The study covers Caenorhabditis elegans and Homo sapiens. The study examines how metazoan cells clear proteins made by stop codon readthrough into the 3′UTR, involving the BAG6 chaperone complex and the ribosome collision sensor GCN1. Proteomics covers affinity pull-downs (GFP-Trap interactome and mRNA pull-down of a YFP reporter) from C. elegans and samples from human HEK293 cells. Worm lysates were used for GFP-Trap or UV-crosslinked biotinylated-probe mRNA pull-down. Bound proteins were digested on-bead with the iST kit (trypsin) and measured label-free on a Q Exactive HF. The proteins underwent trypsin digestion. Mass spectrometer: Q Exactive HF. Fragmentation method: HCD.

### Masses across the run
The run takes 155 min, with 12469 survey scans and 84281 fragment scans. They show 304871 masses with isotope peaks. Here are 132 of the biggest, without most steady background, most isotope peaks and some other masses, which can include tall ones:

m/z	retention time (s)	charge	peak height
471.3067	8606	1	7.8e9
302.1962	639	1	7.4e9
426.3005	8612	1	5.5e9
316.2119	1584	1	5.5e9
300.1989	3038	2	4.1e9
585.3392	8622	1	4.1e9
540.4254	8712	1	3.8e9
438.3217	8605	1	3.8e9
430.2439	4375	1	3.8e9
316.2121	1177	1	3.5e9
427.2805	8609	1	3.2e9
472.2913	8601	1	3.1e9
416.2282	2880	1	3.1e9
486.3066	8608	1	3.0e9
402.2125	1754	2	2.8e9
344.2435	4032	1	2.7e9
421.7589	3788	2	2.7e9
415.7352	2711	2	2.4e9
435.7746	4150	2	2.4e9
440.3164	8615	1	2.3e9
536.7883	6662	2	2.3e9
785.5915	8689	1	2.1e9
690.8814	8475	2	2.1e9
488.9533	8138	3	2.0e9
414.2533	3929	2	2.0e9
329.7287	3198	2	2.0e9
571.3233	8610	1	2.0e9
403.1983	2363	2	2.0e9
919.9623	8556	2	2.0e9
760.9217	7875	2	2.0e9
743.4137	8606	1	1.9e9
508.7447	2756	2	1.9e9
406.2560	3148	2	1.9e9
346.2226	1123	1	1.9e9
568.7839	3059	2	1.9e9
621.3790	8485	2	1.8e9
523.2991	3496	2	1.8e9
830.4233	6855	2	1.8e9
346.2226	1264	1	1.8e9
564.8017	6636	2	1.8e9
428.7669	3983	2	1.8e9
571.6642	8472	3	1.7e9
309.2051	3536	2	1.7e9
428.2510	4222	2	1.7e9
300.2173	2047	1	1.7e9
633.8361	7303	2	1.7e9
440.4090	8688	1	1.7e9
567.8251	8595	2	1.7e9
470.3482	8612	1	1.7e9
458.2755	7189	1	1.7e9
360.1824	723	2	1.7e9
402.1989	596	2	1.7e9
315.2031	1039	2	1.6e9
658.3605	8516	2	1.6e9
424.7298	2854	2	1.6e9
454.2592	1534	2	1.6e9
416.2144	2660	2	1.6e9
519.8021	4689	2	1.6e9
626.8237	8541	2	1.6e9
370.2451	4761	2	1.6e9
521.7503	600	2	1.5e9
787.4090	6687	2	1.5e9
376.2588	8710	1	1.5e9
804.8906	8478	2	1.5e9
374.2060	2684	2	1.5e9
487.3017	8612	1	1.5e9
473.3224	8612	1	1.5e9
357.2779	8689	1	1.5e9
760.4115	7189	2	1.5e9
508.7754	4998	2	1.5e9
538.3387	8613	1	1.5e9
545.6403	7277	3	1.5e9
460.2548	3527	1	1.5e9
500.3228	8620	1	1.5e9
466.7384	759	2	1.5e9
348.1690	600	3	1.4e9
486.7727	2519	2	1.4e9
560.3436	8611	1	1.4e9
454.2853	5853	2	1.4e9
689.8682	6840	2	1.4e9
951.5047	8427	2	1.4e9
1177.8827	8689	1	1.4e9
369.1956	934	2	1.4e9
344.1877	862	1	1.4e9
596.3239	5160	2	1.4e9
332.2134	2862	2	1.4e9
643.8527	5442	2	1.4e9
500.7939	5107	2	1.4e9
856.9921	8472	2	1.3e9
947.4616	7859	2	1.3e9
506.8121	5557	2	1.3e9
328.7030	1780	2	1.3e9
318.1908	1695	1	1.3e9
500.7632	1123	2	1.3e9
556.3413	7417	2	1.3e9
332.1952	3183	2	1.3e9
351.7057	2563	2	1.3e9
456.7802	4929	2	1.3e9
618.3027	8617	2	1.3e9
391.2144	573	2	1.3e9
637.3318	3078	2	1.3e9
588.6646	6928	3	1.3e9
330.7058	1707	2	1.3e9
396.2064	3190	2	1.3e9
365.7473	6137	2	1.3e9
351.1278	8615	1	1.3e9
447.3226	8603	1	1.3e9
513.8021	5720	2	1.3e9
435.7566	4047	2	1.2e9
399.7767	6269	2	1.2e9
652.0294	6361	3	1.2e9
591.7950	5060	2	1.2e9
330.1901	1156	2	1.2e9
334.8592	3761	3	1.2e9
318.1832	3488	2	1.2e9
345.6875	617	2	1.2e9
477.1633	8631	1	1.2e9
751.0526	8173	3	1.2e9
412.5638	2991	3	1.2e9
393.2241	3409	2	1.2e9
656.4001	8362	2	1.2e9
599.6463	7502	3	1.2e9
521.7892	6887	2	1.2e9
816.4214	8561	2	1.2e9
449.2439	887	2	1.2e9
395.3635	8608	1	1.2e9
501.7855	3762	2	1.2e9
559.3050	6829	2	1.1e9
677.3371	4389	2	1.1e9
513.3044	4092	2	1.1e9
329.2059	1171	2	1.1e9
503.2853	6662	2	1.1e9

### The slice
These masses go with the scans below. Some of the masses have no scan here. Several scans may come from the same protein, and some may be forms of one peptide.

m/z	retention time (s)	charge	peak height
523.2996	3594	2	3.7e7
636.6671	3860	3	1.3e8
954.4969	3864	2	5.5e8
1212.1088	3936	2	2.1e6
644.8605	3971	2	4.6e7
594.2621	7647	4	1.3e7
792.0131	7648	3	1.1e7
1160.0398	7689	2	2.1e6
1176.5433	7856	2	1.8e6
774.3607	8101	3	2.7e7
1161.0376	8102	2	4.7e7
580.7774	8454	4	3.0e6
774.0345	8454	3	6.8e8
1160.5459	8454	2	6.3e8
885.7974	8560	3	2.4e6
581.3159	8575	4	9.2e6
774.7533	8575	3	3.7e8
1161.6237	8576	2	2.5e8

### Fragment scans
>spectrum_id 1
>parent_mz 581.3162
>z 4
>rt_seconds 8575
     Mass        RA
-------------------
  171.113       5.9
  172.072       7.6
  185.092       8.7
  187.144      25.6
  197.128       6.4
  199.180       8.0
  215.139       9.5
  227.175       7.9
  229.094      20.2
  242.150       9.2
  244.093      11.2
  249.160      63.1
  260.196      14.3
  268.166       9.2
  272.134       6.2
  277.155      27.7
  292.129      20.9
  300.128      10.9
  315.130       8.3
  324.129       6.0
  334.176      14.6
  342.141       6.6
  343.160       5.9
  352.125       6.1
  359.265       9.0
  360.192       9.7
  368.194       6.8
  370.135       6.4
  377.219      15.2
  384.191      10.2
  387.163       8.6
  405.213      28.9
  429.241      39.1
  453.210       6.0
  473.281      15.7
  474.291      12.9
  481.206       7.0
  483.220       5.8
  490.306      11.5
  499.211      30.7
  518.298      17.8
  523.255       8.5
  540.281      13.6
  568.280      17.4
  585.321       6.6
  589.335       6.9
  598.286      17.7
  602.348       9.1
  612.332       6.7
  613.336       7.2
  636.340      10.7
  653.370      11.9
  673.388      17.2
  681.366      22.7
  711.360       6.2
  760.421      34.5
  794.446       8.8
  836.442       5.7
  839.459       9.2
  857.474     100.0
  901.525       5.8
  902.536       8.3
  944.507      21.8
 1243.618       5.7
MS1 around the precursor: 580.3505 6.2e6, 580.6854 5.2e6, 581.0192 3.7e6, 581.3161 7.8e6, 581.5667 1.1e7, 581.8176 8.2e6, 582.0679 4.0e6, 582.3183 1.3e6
Peptide: YLGAYLLATLGGNASPSAQDVLK, confident
Protein: Large ribosomal subunit protein P2 (rplp-2.1, O01504)
Fragment annotation: y2 260.196 | y3 359.265 | y4 474.291 | y5 602.348 | y6 673.388 | y7 760.421 | y8 857.474 | y8^2 429.241 | y9 944.507 | y13 1243.618 | b2 277.155 | b3 334.176 | b4 405.213 | b5 568.280 | b6 681.366 | b7 794.446 | y5-NH3 585.321 | y8-H2O 839.459 | a2 249.160 | a4 377.219 | a5 540.281 | a6 653.370 | int(LG) 171.113 | int(GN) 172.072 | int(SP) 185.092 | int(TL-CO) 187.144 | int(TL-H2O) 197.128 | int(LL-CO) 199.180 | int(TL) 215.139 | int(LL) 227.175 | int(GGN) 229.094 | int(LGA) 242.150 | int(QD) 244.093 | int(GAY) 292.129 | int(GGNA) 300.128 | int(AQD) 315.130 | int(QDV) 343.160 | int(PSAQ) 384.191 | int(PSAQD) 499.211 | int(PSAQDV) 598.286

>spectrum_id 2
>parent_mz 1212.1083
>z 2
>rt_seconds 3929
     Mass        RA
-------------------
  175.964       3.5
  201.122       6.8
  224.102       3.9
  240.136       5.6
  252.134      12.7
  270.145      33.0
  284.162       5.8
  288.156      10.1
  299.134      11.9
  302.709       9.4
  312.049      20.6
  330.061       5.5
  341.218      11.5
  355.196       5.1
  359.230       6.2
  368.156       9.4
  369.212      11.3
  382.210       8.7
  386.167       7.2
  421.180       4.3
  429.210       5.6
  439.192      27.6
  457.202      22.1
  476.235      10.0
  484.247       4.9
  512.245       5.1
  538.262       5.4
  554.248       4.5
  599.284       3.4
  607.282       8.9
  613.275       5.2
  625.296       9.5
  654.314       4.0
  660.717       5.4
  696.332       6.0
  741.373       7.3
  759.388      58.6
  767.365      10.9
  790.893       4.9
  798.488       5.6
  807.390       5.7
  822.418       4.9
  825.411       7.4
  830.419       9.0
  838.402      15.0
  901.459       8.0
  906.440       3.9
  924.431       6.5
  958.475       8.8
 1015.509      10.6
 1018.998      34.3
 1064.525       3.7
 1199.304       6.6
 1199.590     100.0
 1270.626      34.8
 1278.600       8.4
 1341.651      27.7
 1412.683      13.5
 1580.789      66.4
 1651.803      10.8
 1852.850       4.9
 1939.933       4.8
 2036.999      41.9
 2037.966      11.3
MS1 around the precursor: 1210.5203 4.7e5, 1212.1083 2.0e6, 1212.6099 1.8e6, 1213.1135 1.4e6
Peptide: LSSVPSGGSAPAAAAPSGGAAPK[+58.0055]AEEK, likely
Protein: Large ribosomal subunit protein P2 (rplp-2.1, O01504), if the peptide is right
Fragment annotation: y4 476.235 | y6 759.388 | y7 830.419 | y8 901.459 | y9 958.475 | y10 1015.509 | y12 1199.590 | y13 1270.626 | y14 1341.651 | y15 1412.683 | y17 1580.789 | y17^2 790.893 | y18 1651.803 | y22 1939.933 | y23 2036.999 | y23^2 1018.998 | b2 201.122 | b3 288.156 | y6-H2O 741.373 | b3-H2O 270.145 | b4-H2O 369.212 | b10-H2O 825.411 | b13-H2O 1064.525 | int(APA) 240.136 | int(PK[+58.0055]) 284.162 | int(PSGG) 299.134 | int(APK[+58.0055]) 355.196 | int(PAAAA) 382.210 | int(PSGGS) 386.167 | int(PSGGSA) 457.202

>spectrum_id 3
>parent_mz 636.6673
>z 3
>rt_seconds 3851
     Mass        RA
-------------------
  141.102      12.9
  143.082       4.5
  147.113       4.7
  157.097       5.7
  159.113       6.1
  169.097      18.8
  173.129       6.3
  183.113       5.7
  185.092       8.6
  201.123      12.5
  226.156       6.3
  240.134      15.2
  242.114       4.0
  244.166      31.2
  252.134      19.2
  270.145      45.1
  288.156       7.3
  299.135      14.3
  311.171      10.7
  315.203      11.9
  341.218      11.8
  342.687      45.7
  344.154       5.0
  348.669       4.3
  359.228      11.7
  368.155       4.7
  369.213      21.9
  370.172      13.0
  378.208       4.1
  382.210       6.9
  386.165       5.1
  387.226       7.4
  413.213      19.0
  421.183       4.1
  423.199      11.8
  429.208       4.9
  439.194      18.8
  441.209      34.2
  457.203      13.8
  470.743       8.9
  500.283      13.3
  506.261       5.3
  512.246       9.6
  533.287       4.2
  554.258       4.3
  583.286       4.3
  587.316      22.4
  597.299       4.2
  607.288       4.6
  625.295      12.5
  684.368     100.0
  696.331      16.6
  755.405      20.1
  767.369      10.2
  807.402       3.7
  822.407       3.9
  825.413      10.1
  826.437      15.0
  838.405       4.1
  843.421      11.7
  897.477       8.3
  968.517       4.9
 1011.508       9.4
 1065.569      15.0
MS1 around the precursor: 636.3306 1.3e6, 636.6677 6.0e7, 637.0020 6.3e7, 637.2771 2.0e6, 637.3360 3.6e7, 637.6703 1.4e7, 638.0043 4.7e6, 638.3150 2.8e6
Peptide: LSSVPSGGSAPAAAAPSGGAAPK, confident
Protein: Large ribosomal subunit protein P2 (rplp-2.1, O01504)
Fragment annotation: y1 147.113 | y2 244.166 | y3 315.203 | y6 500.283 | y7 587.316 | y8 684.368 | y8^2 342.687 | y9 755.405 | y9^2 378.208 | y10 826.437 | y11 897.477 | y12 968.517 | y13 1065.569 | y13^2 533.287 | b2 201.123 | b3 288.156 | b4 387.226 | b10 843.421 | b12 1011.508 | y2-H2O 226.156 | b2-H2O 183.113 | b3-H2O 270.145 | b4-H2O 369.213 | b10-H2O 825.413 | a2 173.129 | a4 359.228 | int(AP-CO) 141.102 | int(AA) 143.082 | int(PS-CO) 157.097 | int(AP) 169.097 | int(PS) 185.092 | int(APA) 240.134 | int(PSG) 242.114 | int(PSGG) 299.135 | int(APAA) 311.171 | int(PSGGA) 370.172 | int(PAAAA) 382.210 | int(PSGGS) 386.165 | int(PSGGAA) 441.209 | int(PSGGSA) 457.203

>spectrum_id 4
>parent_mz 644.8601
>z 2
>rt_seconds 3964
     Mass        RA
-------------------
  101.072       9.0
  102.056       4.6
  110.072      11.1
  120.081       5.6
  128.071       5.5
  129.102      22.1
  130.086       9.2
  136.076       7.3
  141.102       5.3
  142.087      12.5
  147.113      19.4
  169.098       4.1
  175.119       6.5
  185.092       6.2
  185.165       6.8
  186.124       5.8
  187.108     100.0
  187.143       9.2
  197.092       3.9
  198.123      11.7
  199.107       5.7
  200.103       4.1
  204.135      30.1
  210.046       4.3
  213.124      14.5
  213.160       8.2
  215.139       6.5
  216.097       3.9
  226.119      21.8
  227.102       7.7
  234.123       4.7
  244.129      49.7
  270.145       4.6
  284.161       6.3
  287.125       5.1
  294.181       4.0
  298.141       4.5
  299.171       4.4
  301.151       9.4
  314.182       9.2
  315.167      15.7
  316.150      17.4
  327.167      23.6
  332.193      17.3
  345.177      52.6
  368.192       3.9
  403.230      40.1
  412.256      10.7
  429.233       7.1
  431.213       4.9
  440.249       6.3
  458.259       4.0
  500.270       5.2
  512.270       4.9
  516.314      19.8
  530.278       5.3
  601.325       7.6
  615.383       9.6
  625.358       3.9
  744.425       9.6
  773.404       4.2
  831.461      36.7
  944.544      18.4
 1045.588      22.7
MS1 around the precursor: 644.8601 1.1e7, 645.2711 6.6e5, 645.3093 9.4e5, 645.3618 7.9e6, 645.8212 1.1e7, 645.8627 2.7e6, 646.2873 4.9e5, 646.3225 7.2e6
Peptide: GK[+58.0055]TISEVIAQGK, likely
Protein: Large ribosomal subunit protein P2 (rplp-2.1, O01504), if the peptide is right
Fragment annotation: y1 147.113 | y2 204.135 | y3 332.193 | y4 403.230 | y5 516.314 | y6 615.383 | y7 744.425 | y8 831.461 | y9 944.544 | y10 1045.588 | b2 244.129 | b3 345.177 | b4 458.259 | b7 773.404 | y1-H2O 129.102 | y1-NH3 130.086 | y2-H2O 186.124 | y2-NH3 187.108 | y3-H2O 314.182 | y3-NH3 315.167 | b2-H2O 226.119 | b2-NH3 227.102 | b3-H2O 327.167 | b4-H2O 440.249 | int(VI-CO) 185.165 | int(TI-CO) 187.143 | int(AQ) 200.103 | int(VI) 213.160 | int(TI) 215.139 | int(SEV-H2O) 298.141 | int(SEV) 316.150 | int(VIAQ) 412.256 | int(ISEV) 429.233 | int(TISE) 431.213 | immonium Q 101.072 | immonium E 102.056

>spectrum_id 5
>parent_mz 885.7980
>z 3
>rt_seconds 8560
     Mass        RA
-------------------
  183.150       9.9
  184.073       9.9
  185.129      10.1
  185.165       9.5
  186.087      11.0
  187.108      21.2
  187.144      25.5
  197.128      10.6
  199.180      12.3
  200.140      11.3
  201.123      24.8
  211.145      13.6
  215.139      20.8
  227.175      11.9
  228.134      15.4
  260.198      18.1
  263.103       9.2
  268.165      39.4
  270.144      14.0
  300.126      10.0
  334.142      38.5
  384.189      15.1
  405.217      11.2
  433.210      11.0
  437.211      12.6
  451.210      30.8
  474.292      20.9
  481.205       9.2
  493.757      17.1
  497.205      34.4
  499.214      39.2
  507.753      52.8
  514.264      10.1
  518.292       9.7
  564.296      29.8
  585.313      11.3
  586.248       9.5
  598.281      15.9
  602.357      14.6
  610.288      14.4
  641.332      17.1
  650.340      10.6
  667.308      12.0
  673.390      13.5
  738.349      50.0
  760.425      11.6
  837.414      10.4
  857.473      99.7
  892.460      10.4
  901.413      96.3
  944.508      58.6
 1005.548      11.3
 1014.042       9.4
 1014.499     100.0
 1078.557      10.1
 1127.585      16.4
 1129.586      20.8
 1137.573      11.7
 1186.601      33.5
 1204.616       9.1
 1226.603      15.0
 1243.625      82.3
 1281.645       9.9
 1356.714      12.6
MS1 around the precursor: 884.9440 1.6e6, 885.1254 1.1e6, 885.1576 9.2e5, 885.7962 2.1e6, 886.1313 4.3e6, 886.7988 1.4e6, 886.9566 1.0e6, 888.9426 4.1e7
Compared with scan 1, this peptide measures about 333.14 Da heavier. Recurring here: that scan's y2, y4, y5, y6, y7, y8, y9 and y13. Moved by the same mass: that scan's b2 to 610.288 (b4 here), b3 to 667.308 (b5 here), b4 to 738.349 (b6 here), b5 to 901.413 (b7 here), b6 to 1014.499 (b8 here).
Peptide: M[+15.9949]K[+58.0055]YLGAYLLATLGGNASPSAQDVLK, likely
Protein: Large ribosomal subunit protein P2 (rplp-2.1, O01504), if the peptide is right
Fragment annotation: y2 260.198 | y4 474.292 | y5 602.357 | y6 673.390 | y7 760.425 | y8 857.473 | y9 944.508 | y11 1129.586 | y12 1186.601 | y13 1243.625 | y14 1356.714 | b2 334.142 | b3 497.205 | b4 610.288 | b5 667.308 | b6 738.349 | b7 901.413 | b7^2 451.210 | b8 1014.499 | b8^2 507.753 | b9 1127.585 | b9^2 564.296 | b11^2 650.340 | y5-NH3 585.313 | y13-NH3 1226.603 | b2-CH4SO 270.144 | b3-CH4SO 433.210 | b7-CH4SO 837.414 | b11-H2O 1281.645 | b11-H2O^2 641.332 | int(LA) 185.129 | int(NA) 186.087 | int(TL-CO) 187.144 | int(TL-H2O) 197.128 | int(LL-CO) 199.180 | int(TL) 215.139 | int(LL) 227.175 | int(LGG) 228.134 | int(PSAQ) 384.189 | int(YLGA) 405.217 | int(PSAQD) 499.214 | int(PSAQDV) 598.281

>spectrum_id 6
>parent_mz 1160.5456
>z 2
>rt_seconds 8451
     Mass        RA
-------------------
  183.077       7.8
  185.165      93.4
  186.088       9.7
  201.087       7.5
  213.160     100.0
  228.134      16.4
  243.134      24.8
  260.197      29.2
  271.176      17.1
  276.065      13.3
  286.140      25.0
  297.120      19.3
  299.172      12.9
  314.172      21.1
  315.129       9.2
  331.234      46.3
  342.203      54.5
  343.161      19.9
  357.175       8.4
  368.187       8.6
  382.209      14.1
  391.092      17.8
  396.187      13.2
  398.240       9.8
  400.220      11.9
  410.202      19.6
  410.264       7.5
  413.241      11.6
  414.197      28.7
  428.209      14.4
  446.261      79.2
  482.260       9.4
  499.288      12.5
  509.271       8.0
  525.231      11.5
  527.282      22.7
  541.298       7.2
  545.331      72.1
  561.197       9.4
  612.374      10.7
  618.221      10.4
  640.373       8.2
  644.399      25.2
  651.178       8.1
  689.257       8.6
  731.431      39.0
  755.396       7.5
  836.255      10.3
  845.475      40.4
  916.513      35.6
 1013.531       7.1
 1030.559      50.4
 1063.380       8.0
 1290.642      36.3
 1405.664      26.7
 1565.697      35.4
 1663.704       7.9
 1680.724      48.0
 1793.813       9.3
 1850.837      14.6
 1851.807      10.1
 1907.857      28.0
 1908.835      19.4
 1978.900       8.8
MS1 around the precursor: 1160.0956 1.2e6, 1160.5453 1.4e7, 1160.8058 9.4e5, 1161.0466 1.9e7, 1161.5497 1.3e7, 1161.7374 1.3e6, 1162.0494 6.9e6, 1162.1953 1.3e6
Peptide: VLEAGGLDC[+57.0215]DMENANSVVDALK, confident
Protein: Large ribosomal subunit protein P2 (rplp-2.1, O01504)
Fragment annotation: y2 260.197 | y3 331.234 | y4 446.261 | y5 545.331 | y6 644.399 | y7 731.431 | y8 845.475 | y9 916.513 | y10 1030.559 | y12 1290.642 | y13 1405.664 | y14 1565.697 | y15 1680.724 | y16 1793.813 | y17 1850.837 | y18 1907.857 | y19 1978.900 | b2 213.160 | b3 342.203 | b4 413.241 | b6 527.282 | b7 640.373 | b8 755.396 | y10-NH3 1013.531 | y15-NH3 1663.704 | b6-H2O 509.271 | a2 185.165 | a6 499.288 | a7 612.374 | int(EA-H2O) 183.077 | int(NA) 186.088 | int(EA) 201.087 | int(GGL) 228.134 | int(LE) 243.134 | int(DC[+57.0215]) 276.065 | int(GLD) 286.140 | int(ENA-H2O) 297.120 | int(AGGL) 299.172 | int(LEA) 314.172 | int(ENA) 315.129 | int(GGLD) 343.161 | int(DC[+57.0215]D) 391.092 | int(NSVV) 400.220

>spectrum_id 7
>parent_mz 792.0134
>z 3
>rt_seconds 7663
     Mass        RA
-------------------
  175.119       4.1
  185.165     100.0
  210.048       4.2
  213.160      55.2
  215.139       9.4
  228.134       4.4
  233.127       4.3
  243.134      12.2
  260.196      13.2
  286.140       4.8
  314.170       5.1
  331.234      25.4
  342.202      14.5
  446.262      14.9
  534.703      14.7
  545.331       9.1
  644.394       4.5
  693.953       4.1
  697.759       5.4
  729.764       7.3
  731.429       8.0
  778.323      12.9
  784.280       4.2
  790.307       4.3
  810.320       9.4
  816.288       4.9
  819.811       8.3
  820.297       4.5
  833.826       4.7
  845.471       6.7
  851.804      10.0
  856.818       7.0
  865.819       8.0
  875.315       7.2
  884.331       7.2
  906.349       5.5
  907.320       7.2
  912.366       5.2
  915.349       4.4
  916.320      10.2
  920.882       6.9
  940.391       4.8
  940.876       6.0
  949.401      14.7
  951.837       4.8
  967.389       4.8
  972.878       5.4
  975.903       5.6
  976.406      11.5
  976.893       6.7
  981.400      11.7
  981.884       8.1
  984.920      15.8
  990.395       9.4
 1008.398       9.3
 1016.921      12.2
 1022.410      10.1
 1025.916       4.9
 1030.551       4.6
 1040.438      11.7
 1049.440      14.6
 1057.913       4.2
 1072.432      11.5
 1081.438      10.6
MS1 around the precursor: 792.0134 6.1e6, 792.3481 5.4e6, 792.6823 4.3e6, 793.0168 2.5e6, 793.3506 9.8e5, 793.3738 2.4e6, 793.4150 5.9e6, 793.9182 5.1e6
Relative to scan 6, this peptide measures about 53.94 Da heavier. Recurring here: scan 6's y2, y3, y4, y5, y6, y7, y8 and y10.
Peptide: VLEAGGLDC[+57.0215]DM[+15.9949]ENANSVVDALK, carrying a calcium ion in place of two protons (+37.947 Da) at an undetermined site, probable
Protein: Large ribosomal subunit protein P2 (rplp-2.1, O01504)
Fragment annotation: y2 260.196 | y3 331.234 | y4 446.262 | y5 545.331 | y6 644.394 | y7 731.429 | y8 845.471 | y10 1030.551 | y18^2 981.400 | y19^2 1016.921 | y20^2 1081.438 | b2 213.160 | b3 342.202 | y18-CH4SO^2 949.401 | y18-NH3^2 972.878 | y19-CH4SO^2 984.920 | y19-NH3^2 1008.398 | y20-CH4SO^2 1049.440 | y20-H2O^2 1072.432 | a2 185.165 | int(LE-CO) 215.139 | int(GGL) 228.134 | int(LE) 243.134 | int(VDA) 286.140 | int(LEA) 314.170

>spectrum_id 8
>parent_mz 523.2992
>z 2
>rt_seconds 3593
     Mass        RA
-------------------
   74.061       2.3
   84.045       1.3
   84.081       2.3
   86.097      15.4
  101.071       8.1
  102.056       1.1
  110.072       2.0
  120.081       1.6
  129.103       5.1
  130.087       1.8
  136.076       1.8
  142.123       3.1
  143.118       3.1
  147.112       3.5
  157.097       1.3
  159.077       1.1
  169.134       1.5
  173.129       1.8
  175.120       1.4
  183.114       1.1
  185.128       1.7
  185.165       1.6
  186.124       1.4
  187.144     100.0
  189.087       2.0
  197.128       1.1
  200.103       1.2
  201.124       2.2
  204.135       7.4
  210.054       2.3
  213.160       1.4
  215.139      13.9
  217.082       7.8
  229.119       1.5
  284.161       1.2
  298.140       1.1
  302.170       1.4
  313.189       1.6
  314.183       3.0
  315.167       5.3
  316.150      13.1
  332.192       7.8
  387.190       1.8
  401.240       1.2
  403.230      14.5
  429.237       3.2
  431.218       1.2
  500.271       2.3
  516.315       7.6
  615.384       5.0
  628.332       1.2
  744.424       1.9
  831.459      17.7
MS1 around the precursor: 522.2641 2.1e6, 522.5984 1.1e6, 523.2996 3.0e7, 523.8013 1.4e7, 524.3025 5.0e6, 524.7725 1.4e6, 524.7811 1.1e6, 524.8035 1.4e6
Peptide: TISEVIAQGK, confident
Protein: Large ribosomal subunit protein P2 (rplp-2.1, O01504)
Fragment annotation: y1 147.112 | y2 204.135 | y3 332.192 | y4 403.230 | y5 516.315 | y6 615.384 | y7 744.424 | y8 831.459 | b2 215.139 | b3 302.170 | b4 431.218 | y1-H2O 129.103 | y1-NH3 130.087 | y2-H2O 186.124 | y3-H2O 314.183 | y3-NH3 315.167 | b2-H2O 197.128 | b3-H2O 284.161 | a1 74.061 | a2 187.144 | int(IS-CO) 173.129 | int(IS-H2O) 183.114 | int(IA) 185.128 | int(VI-CO) 185.165 | int(SE-CO) 189.087 | int(AQ) 200.103 | int(IS) 201.124 | int(VI) 213.160 | int(SE) 217.082 | int(EV) 229.119 | int(SEV-H2O) 298.140 | int(IAQ) 313.189 | int(SEV) 316.150 | int(ISEV) 429.237 | immonium E-H2O 84.045 | immonium K-NH3 84.081 | immonium L/I 86.097 | immonium Q 101.071 | immonium E 102.056

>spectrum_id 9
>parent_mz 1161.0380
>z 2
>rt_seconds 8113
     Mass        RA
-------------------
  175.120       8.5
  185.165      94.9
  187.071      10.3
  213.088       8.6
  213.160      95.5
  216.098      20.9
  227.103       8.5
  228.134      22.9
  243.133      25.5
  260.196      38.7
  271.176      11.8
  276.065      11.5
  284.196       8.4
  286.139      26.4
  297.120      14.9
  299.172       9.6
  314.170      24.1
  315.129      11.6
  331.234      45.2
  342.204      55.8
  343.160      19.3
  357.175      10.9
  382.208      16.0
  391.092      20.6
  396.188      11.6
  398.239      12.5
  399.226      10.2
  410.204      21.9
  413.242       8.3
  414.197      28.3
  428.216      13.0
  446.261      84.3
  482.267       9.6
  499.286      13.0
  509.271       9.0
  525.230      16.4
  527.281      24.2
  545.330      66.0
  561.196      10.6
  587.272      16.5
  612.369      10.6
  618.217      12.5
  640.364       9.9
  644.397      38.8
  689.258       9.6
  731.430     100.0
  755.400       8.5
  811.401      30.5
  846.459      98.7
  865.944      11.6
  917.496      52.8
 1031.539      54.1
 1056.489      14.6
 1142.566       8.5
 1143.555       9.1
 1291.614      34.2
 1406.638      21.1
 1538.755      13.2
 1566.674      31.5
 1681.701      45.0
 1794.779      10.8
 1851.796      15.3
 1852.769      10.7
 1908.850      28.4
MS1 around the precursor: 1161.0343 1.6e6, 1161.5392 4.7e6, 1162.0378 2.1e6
Against scan 6, the neutral mass is about 0.98 Da heavier. Shared peaks include that scan's b7, b8, y2, y3, y4, y5, y6 and y7. Moved by the same mass: that scan's y8 to 846.459, y9 to 917.496, y10 to 1031.539, y12 to 1291.614, y13 to 1406.638.
Peptide: VLEAGGLDC[+57.0215]DMENAN[+0.9840]SVVDALK, confident
Protein: Large ribosomal subunit protein P2 (rplp-2.1, O01504)
Fragment annotation: y2 260.196 | y3 331.234 | y4 446.261 | y5 545.330 | y6 644.397 | y7 731.430 | y8 846.459 | y9 917.496 | y10 1031.539 | y12 1291.614 | y13 1406.638 | y14 1566.674 | y15 1681.701 | y16 1794.779 | y17 1851.796 | y18 1908.850 | b2 213.160 | b3 342.204 | b4 413.242 | b6 527.281 | b7 640.364 | b8 755.400 | y11-H2O 1142.566 | y11-NH3 1143.555 | b6-H2O 509.271 | a2 185.165 | a6 499.286 | a7 612.369 | int(AN[+0.9840]) 187.071 | int(GGL) 228.134 | int(LE) 243.133 | int(DC[+57.0215]) 276.065 | int(GLD) 286.139 | int(ENA-H2O) 297.120 | int(AGGL) 299.172 | int(LEA) 314.170 | int(ENA) 315.129 | int(GGLD) 343.160 | int(DC[+57.0215]D) 391.092 | int(VDAL) 399.226

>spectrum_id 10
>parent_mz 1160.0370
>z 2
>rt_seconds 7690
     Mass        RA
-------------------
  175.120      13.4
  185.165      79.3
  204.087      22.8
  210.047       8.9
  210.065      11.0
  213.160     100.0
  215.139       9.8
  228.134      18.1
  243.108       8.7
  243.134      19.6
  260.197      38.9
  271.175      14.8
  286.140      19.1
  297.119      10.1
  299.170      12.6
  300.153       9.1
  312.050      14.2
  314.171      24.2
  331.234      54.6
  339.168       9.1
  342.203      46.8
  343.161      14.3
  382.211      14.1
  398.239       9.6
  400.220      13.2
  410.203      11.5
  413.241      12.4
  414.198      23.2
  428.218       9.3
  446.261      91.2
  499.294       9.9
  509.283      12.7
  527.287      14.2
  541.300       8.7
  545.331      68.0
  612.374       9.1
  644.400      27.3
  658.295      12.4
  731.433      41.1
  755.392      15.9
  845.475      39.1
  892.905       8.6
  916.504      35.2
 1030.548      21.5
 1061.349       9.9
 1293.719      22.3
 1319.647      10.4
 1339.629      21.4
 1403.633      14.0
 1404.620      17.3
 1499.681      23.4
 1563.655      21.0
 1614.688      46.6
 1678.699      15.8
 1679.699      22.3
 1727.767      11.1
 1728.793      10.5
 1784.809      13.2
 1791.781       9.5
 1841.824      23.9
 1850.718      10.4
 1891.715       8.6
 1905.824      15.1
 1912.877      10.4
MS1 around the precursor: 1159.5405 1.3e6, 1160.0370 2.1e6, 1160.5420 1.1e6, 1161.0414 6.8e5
Peptide: no peptide assigned

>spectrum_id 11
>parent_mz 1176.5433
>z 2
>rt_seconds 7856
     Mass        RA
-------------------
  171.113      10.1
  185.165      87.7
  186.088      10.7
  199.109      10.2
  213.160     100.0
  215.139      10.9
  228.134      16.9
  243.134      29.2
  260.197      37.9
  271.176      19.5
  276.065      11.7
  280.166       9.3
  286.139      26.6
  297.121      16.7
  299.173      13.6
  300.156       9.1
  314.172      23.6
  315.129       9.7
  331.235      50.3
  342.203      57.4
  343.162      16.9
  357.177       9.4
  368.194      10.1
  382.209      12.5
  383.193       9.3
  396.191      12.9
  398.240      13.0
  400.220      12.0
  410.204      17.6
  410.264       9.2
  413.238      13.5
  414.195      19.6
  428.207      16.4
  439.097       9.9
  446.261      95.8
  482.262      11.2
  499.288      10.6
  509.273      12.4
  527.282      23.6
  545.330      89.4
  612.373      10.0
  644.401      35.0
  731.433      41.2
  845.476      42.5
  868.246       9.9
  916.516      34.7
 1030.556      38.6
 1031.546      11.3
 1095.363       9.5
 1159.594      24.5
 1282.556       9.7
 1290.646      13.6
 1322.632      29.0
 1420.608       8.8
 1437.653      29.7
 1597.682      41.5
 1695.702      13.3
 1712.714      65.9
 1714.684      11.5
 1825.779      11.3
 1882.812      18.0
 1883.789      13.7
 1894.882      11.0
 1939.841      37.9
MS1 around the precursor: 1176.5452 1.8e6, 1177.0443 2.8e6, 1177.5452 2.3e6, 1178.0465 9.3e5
Against scan 6, the neutral mass is about 32.00 Da heavier. Shared peaks include that scan's y3, y4, y5, y6, y7, y8, y9 and y10. Shifted by that mass: that scan's y12 to 1322.632, y13 to 1437.653, y14 to 1597.682, y15 to 1712.714, y16 to 1825.779.
Peptide: VLEAGGLDC[+57.0215]DM[+31.9898]ENANSVVDALK, probable
Protein: Large ribosomal subunit protein P2 (rplp-2.1, O01504)
Fragment annotation: y2 260.197 | y3 331.235 | y4 446.261 | y5 545.330 | y6 644.401 | y7 731.433 | y8 845.476 | y9 916.516 | y10 1030.556 | y11 1159.594 | y12 1322.632 | y13 1437.653 | y14 1597.682 | y15 1712.714 | y16 1825.779 | y17 1882.812 | y18 1939.841 | b2 213.160 | b3 342.203 | b4 413.238 | b6 527.282 | y15-NH3 1695.702 | b6-H2O 509.273 | a2 185.165 | a6 499.288 | int(GL) 171.113 | int(NA) 186.088 | int(LE-CO) 215.139 | int(GGL) 228.134 | int(LE) 243.134 | int(DC[+57.0215]) 276.065 | int(GLD) 286.139 | int(ENA-H2O) 297.121 | int(AGGL) 299.173 | int(DAL) 300.156 | int(LEA) 314.172 | int(ENA) 315.129 | int(GGLD) 343.162 | int(NSVV) 400.220 | int(C[+57.0215]DM[+31.9898]) 439.097

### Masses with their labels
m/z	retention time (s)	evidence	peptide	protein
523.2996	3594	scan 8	TISEVIAQGK	rplp-2.1
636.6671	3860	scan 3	LSSVPSGGSAPAAAAPSGGAAPK	rplp-2.1
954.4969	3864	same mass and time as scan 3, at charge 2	LSSVPSGGSAPAAAAPSGGAAPK	rplp-2.1
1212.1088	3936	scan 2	LSSVPSGGSAPAAAAPSGGAAPK[+58.0055]AEEK (uncertain)	rplp-2.1, if the peptide is right
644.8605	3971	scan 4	GK[+58.0055]TISEVIAQGK (uncertain)	rplp-2.1, if the peptide is right
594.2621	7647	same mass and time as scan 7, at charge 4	VLEAGGLDC[+57.0215]DM[+15.9949]ENANSVVDALK with a calcium ion in place of two protons (+37.947 Da); the site is not settled	rplp-2.1
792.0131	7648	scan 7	VLEAGGLDC[+57.0215]DM[+15.9949]ENANSVVDALK + a calcium ion in place of two protons (+37.947 Da) (site open)	rplp-2.1
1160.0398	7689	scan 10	unknown	-
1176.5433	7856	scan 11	VLEAGGLDC[+57.0215]DM[+31.9898]ENANSVVDALK	rplp-2.1
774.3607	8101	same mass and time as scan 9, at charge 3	VLEAGGLDC[+57.0215]DMENAN[+0.9840]SVVDALK	rplp-2.1
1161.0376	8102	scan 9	VLEAGGLDC[+57.0215]DMENAN[+0.9840]SVVDALK	rplp-2.1
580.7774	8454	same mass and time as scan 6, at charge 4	VLEAGGLDC[+57.0215]DMENANSVVDALK	rplp-2.1
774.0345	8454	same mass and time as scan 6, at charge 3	VLEAGGLDC[+57.0215]DMENANSVVDALK	rplp-2.1
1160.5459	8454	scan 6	VLEAGGLDC[+57.0215]DMENANSVVDALK	rplp-2.1
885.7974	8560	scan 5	M[+15.9949]K[+58.0055]YLGAYLLATLGGNASPSAQDVLK (uncertain)	rplp-2.1, if the peptide is right
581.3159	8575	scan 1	YLGAYLLATLGGNASPSAQDVLK	rplp-2.1
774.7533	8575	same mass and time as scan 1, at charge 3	YLGAYLLATLGGNASPSAQDVLK	rplp-2.1
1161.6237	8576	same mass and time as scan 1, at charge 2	YLGAYLLATLGGNASPSAQDVLK	rplp-2.1

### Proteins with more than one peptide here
- Scans 1, 3, 6, 7, 8, 9 and 11: 4 peptides of Large ribosomal subunit protein P2 (rplp-2.1, O01504). These scans cover residues 3-47, 50-59 and 62-84 of its 107 residues. Scans 2, 4 and 5 may belong here too.